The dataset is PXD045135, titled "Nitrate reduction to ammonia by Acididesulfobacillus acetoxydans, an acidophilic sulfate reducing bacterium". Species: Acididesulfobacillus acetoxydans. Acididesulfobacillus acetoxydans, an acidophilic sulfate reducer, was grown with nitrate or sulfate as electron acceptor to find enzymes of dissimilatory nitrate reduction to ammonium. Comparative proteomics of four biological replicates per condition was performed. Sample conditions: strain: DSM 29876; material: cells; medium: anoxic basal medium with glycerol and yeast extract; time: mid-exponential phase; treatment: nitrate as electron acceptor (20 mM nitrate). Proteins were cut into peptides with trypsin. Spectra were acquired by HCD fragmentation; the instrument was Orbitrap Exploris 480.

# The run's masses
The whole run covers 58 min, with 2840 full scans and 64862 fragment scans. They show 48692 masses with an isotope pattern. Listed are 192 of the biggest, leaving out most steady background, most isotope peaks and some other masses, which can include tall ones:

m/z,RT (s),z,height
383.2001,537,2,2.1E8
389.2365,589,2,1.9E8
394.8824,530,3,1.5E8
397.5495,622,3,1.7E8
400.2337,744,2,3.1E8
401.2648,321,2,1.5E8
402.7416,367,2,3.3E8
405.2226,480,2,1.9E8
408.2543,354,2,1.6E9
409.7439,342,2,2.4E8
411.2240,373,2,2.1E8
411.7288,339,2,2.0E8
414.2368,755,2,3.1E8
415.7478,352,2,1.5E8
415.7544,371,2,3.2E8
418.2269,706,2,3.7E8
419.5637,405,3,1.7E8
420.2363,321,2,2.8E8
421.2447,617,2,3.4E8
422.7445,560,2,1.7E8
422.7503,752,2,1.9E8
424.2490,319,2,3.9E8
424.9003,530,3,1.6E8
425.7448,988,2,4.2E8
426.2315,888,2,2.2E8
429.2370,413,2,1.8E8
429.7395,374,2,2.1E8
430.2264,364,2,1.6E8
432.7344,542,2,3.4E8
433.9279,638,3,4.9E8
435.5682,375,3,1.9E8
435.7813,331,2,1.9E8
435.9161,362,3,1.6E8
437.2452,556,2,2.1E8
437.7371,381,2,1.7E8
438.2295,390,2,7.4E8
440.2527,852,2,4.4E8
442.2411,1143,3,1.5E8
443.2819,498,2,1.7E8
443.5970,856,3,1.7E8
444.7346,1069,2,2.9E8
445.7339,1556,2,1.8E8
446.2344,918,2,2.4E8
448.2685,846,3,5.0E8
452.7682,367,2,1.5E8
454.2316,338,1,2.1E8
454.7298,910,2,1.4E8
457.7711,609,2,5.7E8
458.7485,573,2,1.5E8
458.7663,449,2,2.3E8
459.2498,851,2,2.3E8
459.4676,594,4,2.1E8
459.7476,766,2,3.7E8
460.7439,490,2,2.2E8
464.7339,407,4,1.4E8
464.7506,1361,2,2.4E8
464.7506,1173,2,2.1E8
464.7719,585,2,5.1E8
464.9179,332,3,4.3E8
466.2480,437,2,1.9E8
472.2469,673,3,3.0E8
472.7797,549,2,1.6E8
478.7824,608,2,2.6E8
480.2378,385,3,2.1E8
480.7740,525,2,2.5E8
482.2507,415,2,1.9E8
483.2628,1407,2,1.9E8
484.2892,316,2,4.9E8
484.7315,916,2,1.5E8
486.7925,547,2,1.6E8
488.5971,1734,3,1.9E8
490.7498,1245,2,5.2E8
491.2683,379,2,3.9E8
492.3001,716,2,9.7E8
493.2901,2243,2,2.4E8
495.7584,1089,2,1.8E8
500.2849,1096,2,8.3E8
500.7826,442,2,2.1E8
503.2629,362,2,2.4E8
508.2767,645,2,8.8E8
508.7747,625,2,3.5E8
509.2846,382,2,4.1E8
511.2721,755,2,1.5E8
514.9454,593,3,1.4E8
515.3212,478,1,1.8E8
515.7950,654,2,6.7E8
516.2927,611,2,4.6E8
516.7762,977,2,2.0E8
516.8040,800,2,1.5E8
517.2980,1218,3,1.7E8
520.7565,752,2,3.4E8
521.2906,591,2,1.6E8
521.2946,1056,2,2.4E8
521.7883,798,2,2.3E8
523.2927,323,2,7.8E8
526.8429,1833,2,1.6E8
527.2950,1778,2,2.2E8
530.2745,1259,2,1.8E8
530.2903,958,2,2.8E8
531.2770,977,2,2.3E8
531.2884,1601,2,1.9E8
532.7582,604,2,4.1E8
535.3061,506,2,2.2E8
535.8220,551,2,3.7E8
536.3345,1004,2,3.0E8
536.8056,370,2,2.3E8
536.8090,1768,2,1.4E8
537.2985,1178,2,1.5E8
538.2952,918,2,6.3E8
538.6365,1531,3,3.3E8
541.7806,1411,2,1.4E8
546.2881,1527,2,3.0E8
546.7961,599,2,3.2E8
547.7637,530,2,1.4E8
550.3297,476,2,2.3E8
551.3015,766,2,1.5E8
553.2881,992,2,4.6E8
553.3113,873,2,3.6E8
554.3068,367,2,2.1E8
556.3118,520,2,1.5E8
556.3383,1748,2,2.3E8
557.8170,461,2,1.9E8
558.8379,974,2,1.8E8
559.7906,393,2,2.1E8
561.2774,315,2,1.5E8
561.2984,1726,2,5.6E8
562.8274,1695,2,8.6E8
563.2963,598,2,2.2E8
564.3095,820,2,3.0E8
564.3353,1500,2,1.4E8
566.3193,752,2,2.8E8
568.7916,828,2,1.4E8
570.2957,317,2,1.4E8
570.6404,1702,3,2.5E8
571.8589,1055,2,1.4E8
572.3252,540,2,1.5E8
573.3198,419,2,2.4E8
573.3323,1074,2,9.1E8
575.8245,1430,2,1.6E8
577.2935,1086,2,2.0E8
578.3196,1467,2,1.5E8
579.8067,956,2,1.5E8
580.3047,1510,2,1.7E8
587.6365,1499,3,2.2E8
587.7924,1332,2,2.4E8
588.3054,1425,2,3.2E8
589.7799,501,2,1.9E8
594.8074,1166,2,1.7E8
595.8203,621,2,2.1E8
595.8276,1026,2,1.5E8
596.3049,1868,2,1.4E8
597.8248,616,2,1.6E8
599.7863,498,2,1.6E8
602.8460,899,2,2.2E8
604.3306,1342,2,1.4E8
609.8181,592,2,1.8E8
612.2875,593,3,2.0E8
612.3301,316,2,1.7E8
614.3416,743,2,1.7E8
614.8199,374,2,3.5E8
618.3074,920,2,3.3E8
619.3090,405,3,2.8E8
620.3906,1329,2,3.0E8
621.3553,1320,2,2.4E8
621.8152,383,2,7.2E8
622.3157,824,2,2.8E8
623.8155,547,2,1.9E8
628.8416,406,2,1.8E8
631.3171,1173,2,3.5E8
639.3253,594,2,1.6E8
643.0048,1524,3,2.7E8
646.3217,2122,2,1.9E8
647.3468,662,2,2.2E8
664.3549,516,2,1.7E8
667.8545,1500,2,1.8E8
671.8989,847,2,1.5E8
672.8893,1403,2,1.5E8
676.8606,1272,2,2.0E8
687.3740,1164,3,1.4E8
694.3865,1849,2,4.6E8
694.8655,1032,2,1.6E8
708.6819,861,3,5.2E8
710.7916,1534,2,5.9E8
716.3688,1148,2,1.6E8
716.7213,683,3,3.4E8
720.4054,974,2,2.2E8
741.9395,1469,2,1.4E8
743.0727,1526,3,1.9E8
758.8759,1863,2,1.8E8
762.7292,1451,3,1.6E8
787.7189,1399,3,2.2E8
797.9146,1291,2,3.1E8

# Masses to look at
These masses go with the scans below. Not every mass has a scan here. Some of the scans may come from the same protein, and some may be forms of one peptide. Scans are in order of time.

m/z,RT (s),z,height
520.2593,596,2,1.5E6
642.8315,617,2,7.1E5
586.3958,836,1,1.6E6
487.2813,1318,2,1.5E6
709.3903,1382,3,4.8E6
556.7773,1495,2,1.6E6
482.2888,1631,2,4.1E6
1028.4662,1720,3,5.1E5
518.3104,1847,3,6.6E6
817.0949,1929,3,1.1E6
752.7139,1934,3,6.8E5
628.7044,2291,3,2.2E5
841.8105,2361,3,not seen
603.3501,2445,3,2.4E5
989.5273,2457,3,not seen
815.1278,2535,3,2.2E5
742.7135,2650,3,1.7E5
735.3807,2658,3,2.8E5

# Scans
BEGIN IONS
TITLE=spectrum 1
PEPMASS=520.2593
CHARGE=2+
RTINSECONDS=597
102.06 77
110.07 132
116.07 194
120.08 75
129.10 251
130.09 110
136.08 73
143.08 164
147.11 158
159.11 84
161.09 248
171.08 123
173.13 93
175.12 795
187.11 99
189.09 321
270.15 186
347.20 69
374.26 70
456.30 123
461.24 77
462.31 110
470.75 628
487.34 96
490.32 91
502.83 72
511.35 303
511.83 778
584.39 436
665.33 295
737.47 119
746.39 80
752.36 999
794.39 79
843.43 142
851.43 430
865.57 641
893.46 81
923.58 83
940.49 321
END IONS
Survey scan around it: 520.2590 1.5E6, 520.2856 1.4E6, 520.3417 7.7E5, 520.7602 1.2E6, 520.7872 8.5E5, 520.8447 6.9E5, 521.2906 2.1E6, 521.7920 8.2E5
Interpreted peaks: 147.11 [y1+ +K], 347.20 [y3+ +AE], 461.24 [y4+ +N], 665.33 [y6+ +GF], 752.36 [y7+ +S], 851.43 [y8+ +V], 189.09 [b2+ +ST], 129.10 [y1-H2O+], 130.09 [y1-NH3+], 171.08 [b2-H2O+], 270.15 [b3-H2O+], 161.09 [a2+], 102.06 [Imm-E], 120.08 [Imm-F]
Proposed sequence: STVSGFNAEK
Confidence: 99%
Lower-ranked matches: none
From: Lactose phosphotransferase system repressor (DEACI_2593, A0A8S0WGI8)

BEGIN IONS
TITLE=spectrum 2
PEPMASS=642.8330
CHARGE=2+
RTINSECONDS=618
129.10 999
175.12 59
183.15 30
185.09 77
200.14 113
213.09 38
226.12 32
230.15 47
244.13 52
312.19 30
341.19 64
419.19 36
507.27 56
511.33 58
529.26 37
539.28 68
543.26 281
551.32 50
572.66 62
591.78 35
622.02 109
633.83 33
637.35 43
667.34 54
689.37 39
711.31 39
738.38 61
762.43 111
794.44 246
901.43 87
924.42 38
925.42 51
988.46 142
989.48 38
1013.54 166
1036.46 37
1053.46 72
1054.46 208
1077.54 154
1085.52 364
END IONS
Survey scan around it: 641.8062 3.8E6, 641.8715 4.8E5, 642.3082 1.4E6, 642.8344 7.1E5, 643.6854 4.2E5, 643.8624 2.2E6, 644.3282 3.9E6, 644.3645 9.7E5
Interpreted peaks: 667.34 [y5+], 738.38 [y6+ +A], 901.43 [y7+ +Y], 988.46 [y8+ +S], 1085.52 [y9+ +P], 543.26 [y9++], 200.14 [b2+ +AK], 129.10 [y1-H2O+], 419.19 [internal PSYA], 711.31 [internal PSYAYE]
Proposed sequence: AKPSYAYEVEK
Confidence: 99%
Lower-ranked matches: none
From: Transcriptional regulator PadR-like family (DEACI_2642, A0A8S0WZI4)

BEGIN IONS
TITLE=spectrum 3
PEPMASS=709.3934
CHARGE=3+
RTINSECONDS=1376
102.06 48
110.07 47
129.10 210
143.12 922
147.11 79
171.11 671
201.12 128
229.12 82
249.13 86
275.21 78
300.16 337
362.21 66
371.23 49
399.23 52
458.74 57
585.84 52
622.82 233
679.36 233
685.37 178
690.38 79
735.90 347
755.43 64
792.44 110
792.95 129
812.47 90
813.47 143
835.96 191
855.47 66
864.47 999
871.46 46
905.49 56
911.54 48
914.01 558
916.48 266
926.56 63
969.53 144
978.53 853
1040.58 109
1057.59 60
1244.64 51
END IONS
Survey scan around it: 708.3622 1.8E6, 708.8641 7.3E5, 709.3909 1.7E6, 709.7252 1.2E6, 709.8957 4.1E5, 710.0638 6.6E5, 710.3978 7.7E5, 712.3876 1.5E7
Interpreted peaks: 147.11 [y1+ +K], 275.21 [y2+ +K], 690.38 [y6+], 916.48 [y8+ +PE], 458.74 [y8++], 1244.64 [y11+ +GRD], 622.82 [y11++], 679.36 [y12++ +L], 735.90 [y13++ +L], 792.44 [y14++ +L], 835.96 [y15++ +S], 864.47 [y16++ +G], 914.01 [y17++ +V], 978.53 [y18++ +E], 171.11 [b2+ +AV], 300.16 [b3+ +E], 399.23 [b4+ +V], 129.10 [y1-H2O+], 855.47 [y16-H2O++], 905.49 [y17-NH3++], 969.53 [y18-H2O++], 143.12 [a2+], 371.23 [a4+], 201.12 [internal SL], 229.12 [internal VE], 102.06 [Imm-E]
Proposed sequence: AVEVGSLLLGRDPETGEQKK
Confidence: 99%
Lower-ranked matches: none
From: Tryptophanase (tnaA, A0A8S0VXQ2)
Likely interfering peptide: TFIMLKPDAVQR [z=2] - 249.13 [b2+], 362.21 [b3+], 685.37 [y6+], 813.47 [y7+], 1057.59 [y9+]

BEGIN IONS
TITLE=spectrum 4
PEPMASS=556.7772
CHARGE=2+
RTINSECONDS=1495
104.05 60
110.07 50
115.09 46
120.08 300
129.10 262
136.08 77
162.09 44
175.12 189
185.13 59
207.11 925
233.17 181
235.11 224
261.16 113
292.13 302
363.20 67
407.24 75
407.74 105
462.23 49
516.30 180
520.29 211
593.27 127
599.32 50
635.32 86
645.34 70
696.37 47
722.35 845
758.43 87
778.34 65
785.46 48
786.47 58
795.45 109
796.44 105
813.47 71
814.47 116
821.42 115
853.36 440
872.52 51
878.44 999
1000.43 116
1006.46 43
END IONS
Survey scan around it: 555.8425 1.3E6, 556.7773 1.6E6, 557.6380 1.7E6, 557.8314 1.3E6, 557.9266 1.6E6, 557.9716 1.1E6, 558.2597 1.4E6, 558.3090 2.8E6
Interpreted peaks: 175.12 [y1+ +R], 520.29 [y4+ +MTI], 635.32 [y5+ +D], 722.35 [y6+ +S], 821.42 [y7+ +V], 878.44 [y8+ +G], 235.11 [b2+ +SF], 292.13 [b3+ +G], 207.11 [a2+], 104.05 [Imm-M], 120.08 [Imm-F]
Proposed sequence: SFGVSDMTIR
Confidence: 99%
Lower-ranked matches: none
From: Lactose phosphotransferase system repressor (DEACI_2593, A0A8S0WGI8)
Likely interfering peptide: AAAAKADPVILEPIMR [z=3] - 516.30 [y4+], 599.32 [b7+], 645.34 [y5+], 696.37 [b8+], 758.43 [y6+], 795.45 [b9+]

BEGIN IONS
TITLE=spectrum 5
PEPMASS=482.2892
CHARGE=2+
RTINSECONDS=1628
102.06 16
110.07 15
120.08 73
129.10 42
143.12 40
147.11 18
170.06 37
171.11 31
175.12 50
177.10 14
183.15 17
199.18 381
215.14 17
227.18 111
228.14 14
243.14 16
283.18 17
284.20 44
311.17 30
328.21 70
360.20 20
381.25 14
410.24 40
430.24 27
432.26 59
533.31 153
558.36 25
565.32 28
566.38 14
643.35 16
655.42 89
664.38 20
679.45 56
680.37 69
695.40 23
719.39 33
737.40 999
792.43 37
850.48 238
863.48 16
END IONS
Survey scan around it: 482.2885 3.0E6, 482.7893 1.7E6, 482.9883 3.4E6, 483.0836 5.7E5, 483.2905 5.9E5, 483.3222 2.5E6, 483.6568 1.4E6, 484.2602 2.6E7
Interpreted peaks: 175.12 [y1+ +R], 432.26 [y4+ +GSL], 533.31 [y5+ +T], 680.37 [y6+ +F], 737.40 [y7+ +G], 850.48 [y8+ +L], 227.18 [b2+ +IL], 284.20 [b3+ +G], 719.39 [y7-H2O+], 360.20 [y7-H2O++], 199.18 [a2+], 120.08 [Imm-F]
Proposed sequence: ILGFTGSLR
Confidence: 99%
Lower-ranked matches: none
From: NAD(P)H:quinone oxidoreductase (DEACI_0812, A0A8S0W9Q2)
Likely interfering peptide: VAGAVGFSVR [z=2] - 171.11 [b2+], 228.14 [b3+], 565.32 [y5+], 664.38 [y6+], 863.48 [y9+]

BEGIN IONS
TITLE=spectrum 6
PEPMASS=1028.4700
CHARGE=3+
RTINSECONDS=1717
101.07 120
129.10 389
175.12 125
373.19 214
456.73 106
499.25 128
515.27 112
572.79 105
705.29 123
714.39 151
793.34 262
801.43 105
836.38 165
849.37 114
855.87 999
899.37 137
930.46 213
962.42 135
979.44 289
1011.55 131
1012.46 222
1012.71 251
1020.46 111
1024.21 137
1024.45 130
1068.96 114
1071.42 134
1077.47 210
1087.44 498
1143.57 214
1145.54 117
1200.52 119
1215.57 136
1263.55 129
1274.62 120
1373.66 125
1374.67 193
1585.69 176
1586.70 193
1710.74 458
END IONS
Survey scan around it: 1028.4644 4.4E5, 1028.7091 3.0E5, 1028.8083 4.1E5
Interpreted peaks: 175.12 [y1+ +R], 705.29 [y6+], 899.37 [y8+ +GH], 1071.42 [y10+ +GD], 1710.74 [y16+], 855.87 [y16++], 1077.47 [y20++], 930.46 [b9+], 515.27 [b10++ +V], 1143.57 [b11+ +N], 1274.62 [b12+ +M], 1373.66 [b13+ +V], 962.42 [y18-NH3++], 1068.96 [y20-NH3++], 456.73 [b9-H2O++], 1374.67 [b13+ M+1]
Proposed sequence: GTVKNDVSEVNMVPGWGLEGDGHGGDWDR
Confidence: 90%
Lower-ranked matches: none
From: MOSC domain (DEACI_2397, A0A8S0W8C3)

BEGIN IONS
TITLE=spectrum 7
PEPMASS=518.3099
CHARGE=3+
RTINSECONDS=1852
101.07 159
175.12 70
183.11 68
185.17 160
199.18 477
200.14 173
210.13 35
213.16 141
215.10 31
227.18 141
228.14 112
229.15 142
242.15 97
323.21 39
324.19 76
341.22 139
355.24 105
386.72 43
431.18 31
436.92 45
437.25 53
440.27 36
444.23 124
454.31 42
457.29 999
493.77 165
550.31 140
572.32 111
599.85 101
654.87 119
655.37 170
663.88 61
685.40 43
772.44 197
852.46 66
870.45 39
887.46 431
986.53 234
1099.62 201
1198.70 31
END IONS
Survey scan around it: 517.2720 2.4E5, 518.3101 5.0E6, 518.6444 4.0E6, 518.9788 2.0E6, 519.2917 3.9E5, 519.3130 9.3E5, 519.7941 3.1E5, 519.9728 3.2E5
Interpreted peaks: 175.12 [y1+ +R], 457.29 [y4+ +PGK], 229.15 [y4++], 572.32 [y5+ +D], 685.40 [y6+ +L], 772.44 [y7+ +S], 386.72 [y7++], 887.46 [y8+ +D], 444.23 [y8++], 986.53 [y9+ +V], 493.77 [y9++], 1099.62 [y10+ +L], 550.31 [y10++], 1198.70 [y11+ +V], 599.85 [y11++], 663.88 [y12++ +Q], 227.18 [b2+ +LL], 355.24 [b3+ +Q], 454.31 [b4+ +V], 654.87 [y12-H2O++], 655.37 [y12-NH3++], 199.18 [a2+], 185.17 [internal VL-CO], 200.14 [internal QV-CO], 213.16 [internal VL], 215.10 [internal VD], 228.14 [internal QV], 242.15 [internal LQ], 341.22 [internal LQV], 431.18 [internal DSLD], 101.07 [Imm-Q]
Proposed sequence: LLQVLVDSLDPGKR
Confidence: 99%
Lower-ranked matches: none
From: NAD(P)H:quinone oxidoreductase (DEACI_0812, A0A8S0W9Q2)

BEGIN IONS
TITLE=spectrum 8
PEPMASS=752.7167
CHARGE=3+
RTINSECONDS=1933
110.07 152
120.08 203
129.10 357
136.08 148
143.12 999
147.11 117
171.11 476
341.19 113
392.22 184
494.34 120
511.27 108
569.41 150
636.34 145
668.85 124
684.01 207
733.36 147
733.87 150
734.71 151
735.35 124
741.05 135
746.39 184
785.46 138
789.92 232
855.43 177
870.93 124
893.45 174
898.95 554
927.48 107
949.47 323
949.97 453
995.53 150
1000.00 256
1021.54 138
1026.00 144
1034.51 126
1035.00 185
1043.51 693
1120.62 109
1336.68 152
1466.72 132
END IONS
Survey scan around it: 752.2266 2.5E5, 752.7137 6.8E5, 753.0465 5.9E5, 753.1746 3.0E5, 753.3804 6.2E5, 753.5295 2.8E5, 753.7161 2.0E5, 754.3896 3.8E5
Interpreted peaks: 147.11 [y1+ +K], 392.22 [y4+ +SSA], 636.34 [y6+ +ML], 893.45 [y8+ +QE], 1021.54 [y9+ +K], 511.27 [y9++], 1120.62 [y10+ +V], 1336.68 [y12+ +SE], 668.85 [y12++], 733.36 [y13++ +E], 789.92 [y14++ +L], 855.43 [y15++ +M], 898.95 [y16++ +S], 949.47 [y17++ +T], 1000.00 [y18++ +T], 1043.51 [y19++ +S], 171.11 [b2+ +GL], 129.10 [y1-H2O+], 1034.51 [y19-H2O++], 1035.00 [y19-NH3++], 341.19 [b4-H2O+], 143.12 [a2+], 733.87 [y13++ M+1], 949.97 [y17++ M+1]
Proposed sequence: GLSTTSMLESEVKQEMLSSAK
Confidence: 99%
Lower-ranked matches: none
From: Lactose phosphotransferase system repressor (DEACI_2593, A0A8S0WGI8)

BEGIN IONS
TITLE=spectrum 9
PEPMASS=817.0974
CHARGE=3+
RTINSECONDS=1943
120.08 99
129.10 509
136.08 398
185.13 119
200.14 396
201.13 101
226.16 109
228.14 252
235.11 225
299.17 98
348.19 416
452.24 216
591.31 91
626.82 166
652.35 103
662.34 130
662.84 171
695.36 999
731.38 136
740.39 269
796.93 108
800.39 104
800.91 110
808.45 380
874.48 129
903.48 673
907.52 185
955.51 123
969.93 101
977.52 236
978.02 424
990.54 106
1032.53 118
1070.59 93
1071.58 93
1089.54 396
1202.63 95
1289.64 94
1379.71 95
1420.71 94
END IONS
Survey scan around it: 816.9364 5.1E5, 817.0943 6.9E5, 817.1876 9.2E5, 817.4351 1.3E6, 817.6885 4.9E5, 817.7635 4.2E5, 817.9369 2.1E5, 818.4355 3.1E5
Interpreted peaks: 695.36 [y6+], 348.19 [y6++], 808.45 [y7+ +L], 907.52 [y8+ +V], 1070.59 [y9+ +Y], 591.31 [y10-H2O++], 120.08 [Imm-F], 136.08 [Imm-Y]
Proposed sequence: IKDAVQDIFGYEYVLPTHQGR
Confidence: 60%
Lower-ranked matches: none
From: Tryptophanase (tnaA, A0A8S0VXQ2), if the peptide is right
Likely interfering peptide: NLATGRPVEQGEAVGIIAAQSIGEPGTQLTMR [z=4] - 228.14 [b2+], 299.17 [b3+], 903.48 [y8+], 1089.54 [y10+], 1202.63 [y11+]

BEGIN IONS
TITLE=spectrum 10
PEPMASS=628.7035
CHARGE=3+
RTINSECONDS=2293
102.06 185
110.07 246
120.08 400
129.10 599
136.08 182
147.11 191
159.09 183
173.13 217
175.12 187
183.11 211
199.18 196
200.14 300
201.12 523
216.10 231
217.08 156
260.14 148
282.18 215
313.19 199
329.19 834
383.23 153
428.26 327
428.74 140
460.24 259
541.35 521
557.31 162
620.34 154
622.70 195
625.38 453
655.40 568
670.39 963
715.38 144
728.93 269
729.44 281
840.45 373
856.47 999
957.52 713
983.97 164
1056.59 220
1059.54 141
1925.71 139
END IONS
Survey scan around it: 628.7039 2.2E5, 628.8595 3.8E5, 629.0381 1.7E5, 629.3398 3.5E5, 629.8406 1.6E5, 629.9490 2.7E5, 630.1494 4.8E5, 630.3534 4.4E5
Interpreted peaks: 147.11 [y1+ +K], 460.24 [y4+ +PSE], 655.40 [y12++], 728.93 [y13++ +F], 129.10 [y1-H2O+], 557.31 [b5-H2O+], 200.14 [a2+], 622.70 [p-H2O+++], 102.06 [Imm-E], 120.08 [Imm-F], 729.44 [y13++ M+1]
Proposed sequence: QVSIFPLEALVKVPSEK
Confidence: 85%
Lower-ranked matches: none
From: MOSC domain (DEACI_2397, A0A8S0W8C3)
Likely interfering peptide: LSVTWELVPGR [z=2] - 175.12 [y1+], 201.12 [b2+], 329.19 [y3+], 428.26 [y4+], 541.35 [y5+], 670.39 [y6+], 856.47 [y7+]

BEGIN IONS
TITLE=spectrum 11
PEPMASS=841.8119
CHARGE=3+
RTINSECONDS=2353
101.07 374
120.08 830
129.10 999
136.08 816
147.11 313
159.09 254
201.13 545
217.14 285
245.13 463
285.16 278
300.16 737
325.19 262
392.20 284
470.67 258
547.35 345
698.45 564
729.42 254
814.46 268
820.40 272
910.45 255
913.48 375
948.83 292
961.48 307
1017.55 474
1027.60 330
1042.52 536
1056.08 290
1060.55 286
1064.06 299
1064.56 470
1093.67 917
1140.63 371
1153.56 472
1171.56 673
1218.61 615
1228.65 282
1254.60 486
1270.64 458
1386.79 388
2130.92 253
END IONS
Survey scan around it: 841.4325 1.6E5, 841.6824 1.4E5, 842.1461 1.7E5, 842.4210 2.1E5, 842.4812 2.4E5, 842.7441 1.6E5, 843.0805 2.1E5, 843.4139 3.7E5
Interpreted peaks: 147.11 [y1+ +K], 698.45 [y6+], 1093.67 [y10+], 547.35 [y10++], 1056.08 [y19++], 300.16 [b3+ +LAD], 913.48 [b17++], 129.10 [y1-H2O+], 285.16 [internal AVN], 325.19 [internal PNL], 101.07 [Imm-Q], 136.08 [Imm-Y], 159.09 [Imm-W]
Proposed sequence: LADIAVNKGWYAQPNLAPLDLLK
Confidence: 60%
Lower-ranked matches: none
From: Coat F domain (DEACI_0529, A0A8S0XVG3), if the peptide is right

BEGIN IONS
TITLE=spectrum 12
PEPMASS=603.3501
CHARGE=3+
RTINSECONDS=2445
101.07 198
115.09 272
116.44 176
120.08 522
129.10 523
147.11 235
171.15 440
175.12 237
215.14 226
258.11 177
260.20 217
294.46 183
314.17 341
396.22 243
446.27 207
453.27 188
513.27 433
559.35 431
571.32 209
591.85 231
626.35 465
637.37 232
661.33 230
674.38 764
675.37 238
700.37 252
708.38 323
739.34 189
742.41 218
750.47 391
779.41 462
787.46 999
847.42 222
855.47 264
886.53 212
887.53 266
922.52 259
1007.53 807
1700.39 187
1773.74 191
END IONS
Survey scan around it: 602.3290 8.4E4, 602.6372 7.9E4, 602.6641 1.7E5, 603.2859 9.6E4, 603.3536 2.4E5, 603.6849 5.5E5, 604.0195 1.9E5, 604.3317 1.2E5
Interpreted peaks: 147.11 [y1+ +K], 260.20 [y2+ +L], 446.27 [y4+ +AD], 559.35 [y5+ +I], 674.38 [y6+ +D], 787.46 [y7+ +L], 886.53 [y8+ +V], 591.85 [y12++], 513.27 [b5+], 626.35 [b6+ +L], 129.10 [y1-H2O+], 115.09 [a2+], 396.22 [internal PAGAV], 101.07 [Imm-Q]
Proposed sequence: AAQELLPAGAVLDIADLK
Confidence: 99%
Lower-ranked matches: none
From: NAD(P)H:quinone oxidoreductase (DEACI_0812, A0A8S0W9Q2)
Likely interfering peptide: VVDLAAYVAER [z=2] - 175.12 [y1+], 314.17 [b3+], 708.38 [y6+], 779.41 [y7+], 1007.53 [y9+]

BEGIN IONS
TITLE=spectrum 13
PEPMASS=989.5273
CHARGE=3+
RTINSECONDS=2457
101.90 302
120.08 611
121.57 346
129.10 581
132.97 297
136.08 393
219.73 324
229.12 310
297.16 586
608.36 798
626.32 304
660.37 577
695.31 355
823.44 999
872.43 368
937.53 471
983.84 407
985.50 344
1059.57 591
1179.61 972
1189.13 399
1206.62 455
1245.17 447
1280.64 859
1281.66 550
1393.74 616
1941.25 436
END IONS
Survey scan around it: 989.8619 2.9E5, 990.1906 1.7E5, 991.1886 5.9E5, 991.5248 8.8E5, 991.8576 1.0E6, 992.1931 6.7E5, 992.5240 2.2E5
Interpreted peaks: 660.37 [y6+], 823.44 [y7+ +Y], 1179.61 [y10+ +NEL], 1280.64 [y11+ +T], 1393.74 [y12+ +L], 608.36 [b5+], 1059.57 [b9+], 1206.62 [b10+ +F], 983.84 [p-NH3+++], 297.16 [internal PAQ], 120.08 [Imm-F], 136.08 [Imm-Y]
Proposed sequence: FLPHIPPEQFPAQALTNELYIESGVR
Confidence: 90%
Lower-ranked matches: none
From: Tryptophanase (tnaA, A0A8S0VXQ2)

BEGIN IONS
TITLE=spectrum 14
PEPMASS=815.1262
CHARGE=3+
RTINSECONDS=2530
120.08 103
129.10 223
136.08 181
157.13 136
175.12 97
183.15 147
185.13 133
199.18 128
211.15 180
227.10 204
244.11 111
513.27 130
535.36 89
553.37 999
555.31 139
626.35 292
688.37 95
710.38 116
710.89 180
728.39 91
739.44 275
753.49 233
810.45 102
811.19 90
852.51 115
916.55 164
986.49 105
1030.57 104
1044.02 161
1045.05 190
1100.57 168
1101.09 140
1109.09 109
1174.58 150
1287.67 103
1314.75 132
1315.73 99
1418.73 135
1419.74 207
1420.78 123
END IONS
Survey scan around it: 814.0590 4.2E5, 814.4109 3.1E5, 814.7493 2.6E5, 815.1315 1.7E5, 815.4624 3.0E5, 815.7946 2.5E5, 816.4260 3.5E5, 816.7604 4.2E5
Interpreted peaks: 553.37 [y5+], 753.49 [y7+ +SI], 916.55 [y8+ +Y], 1419.74 [y12+], 710.38 [y12++], 185.13 [b2+ +IA], 513.27 [b6+], 626.35 [b7+ +L], 739.44 [b8+ +L], 129.10 [y1-H2O+], 157.13 [a2+], 183.15 [internal IP-CO], 211.15 [internal IP], 227.10 [internal PE], 136.08 [Imm-Y], 710.89 [y12++ M+1]
Proposed sequence: IAAADALLIATPEYNYSIPPVLK
Confidence: 90%
Lower-ranked matches: none
From: NAD(P)H:quinone oxidoreductase (DEACI_0812, A0A8S0W9Q2)

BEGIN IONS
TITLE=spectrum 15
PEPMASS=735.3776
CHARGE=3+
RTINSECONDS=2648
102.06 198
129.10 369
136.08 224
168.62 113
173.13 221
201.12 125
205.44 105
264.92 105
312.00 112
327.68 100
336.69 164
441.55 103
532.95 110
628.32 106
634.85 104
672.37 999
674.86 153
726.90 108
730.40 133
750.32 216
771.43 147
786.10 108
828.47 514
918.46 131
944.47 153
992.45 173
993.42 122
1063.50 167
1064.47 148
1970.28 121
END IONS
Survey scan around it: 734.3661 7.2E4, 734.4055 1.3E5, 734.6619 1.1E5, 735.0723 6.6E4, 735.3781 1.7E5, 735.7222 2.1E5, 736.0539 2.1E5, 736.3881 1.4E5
Interpreted peaks: 672.37 [y6+], 336.69 [y6++], 771.43 [y7+ +V], 828.47 [y8+ +G], 201.12 [b2+ +SI], 1063.50 [b9+], 327.68 [y6-H2O++], 173.13 [a2+], 750.32 [internal PFFNED], 102.06 [Imm-E]
Proposed sequence: SIPFFNEDLEALGVPETVAR
Confidence: 90%
Lower-ranked matches: none
From: NAD(P)H:quinone oxidoreductase (DEACI_0812, A0A8S0W9Q2)

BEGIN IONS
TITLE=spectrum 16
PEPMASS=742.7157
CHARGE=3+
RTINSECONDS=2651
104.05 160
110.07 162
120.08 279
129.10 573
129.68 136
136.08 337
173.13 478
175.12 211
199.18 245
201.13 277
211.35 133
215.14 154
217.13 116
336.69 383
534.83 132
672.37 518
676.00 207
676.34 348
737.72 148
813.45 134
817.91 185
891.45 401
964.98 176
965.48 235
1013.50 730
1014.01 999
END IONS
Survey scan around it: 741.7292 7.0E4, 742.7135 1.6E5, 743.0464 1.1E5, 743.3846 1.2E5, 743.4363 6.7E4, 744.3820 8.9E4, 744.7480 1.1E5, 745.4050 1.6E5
Interpreted peaks: 175.12 [y1+ +R], 672.37 [y6+], 336.69 [y6++], 817.91 [y15++], 891.45 [y16++ +F], 964.98 [y17++ +F], 676.00 [y18+++ +P], 201.13 [b2+ +SI], 173.13 [a2+], 120.08 [Imm-F], 676.34 [y18+++ M+1], 965.48 [y17++ M+1]
Proposed sequence: SIPFFNEDLEALGVPETVAR with a sodium ion in place of a proton (+21.982 Da); the site is not settled
Confidence: 40%
Lower-ranked matches: none
From: NAD(P)H:quinone oxidoreductase (DEACI_0812, A0A8S0W9Q2), if the peptide is right

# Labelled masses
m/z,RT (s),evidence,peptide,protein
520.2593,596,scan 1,STVSGFNAEK,Lactose phosphotransferase system repressor (A0A8S0WGI8)
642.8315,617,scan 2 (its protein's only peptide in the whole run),AKPSYAYEVEK,Transcriptional regulator PadR-like family (A0A8S0WZI4) (rests on one peptide)
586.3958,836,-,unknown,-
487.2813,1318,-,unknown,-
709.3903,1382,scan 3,AVEVGSLLLGRDPETGEQKK,tnaA
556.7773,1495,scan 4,SFGVSDMTIR,Lactose phosphotransferase system repressor (A0A8S0WGI8)
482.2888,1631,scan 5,ILGFTGSLR,NAD(P)H:quinone oxidoreductase (A0A8S0W9Q2)
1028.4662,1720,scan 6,GTVKNDVSEVNMVPGWGLEGDGHGGDWDR,MOSC domain (A0A8S0W8C3)
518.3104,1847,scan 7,LLQVLVDSLDPGKR,NAD(P)H:quinone oxidoreductase (A0A8S0W9Q2)
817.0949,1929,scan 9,IKDAVQDIFGYEYVLPTHQGR (uncertain),"tnaA, if the peptide is right"
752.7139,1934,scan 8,GLSTTSMLESEVKQEMLSSAK,Lactose phosphotransferase system repressor (A0A8S0WGI8)
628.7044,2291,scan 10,QVSIFPLEALVKVPSEK,MOSC domain (A0A8S0W8C3)
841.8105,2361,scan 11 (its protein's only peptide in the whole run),LADIAVNKGWYAQPNLAPLDLLK (uncertain),"Coat F domain (A0A8S0XVG3), if the peptide is right (rests on one peptide)"
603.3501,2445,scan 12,AAQELLPAGAVLDIADLK,NAD(P)H:quinone oxidoreductase (A0A8S0W9Q2)
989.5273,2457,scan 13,FLPHIPPEQFPAQALTNELYIESGVR,tnaA
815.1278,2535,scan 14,IAAADALLIATPEYNYSIPPVLK,NAD(P)H:quinone oxidoreductase (A0A8S0W9Q2)
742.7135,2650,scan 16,"SIPFFNEDLEALGVPETVAR and a sodium ion in place of a proton (+21.982 Da), position not fixed by the fragments (only a guess)","NAD(P)H:quinone oxidoreductase (A0A8S0W9Q2), if the peptide is right"
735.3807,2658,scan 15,SIPFFNEDLEALGVPETVAR,NAD(P)H:quinone oxidoreductase (A0A8S0W9Q2)

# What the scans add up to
- Scans 1, 4 and 8: 3 peptides of Lactose phosphotransferase system repressor (DEACI_2593, A0A8S0WGI8). These scans cover residues 27-36, 156-165 and 178-198 of its 259 residues.
- Scans 3 and 13: 2 peptides of Tryptophanase (tnaA, A0A8S0VXQ2). These scans cover residues 354-399 of its 459 residues. Scan 9 may belong here too.
- Scans 5, 7, 12, 14 and 15: 5 peptides of NAD(P)H:quinone oxidoreductase (DEACI_0812, A0A8S0W9Q2). These scans cover residues 7-15, 26-63, 68-90 and 172-185 of its 188 residues. Scan 16 may belong here too.
- Scans 6 and 10: 2 peptides of MOSC domain (DEACI_2397, A0A8S0W8C3). These scans cover residues 14-59 of its 141 residues.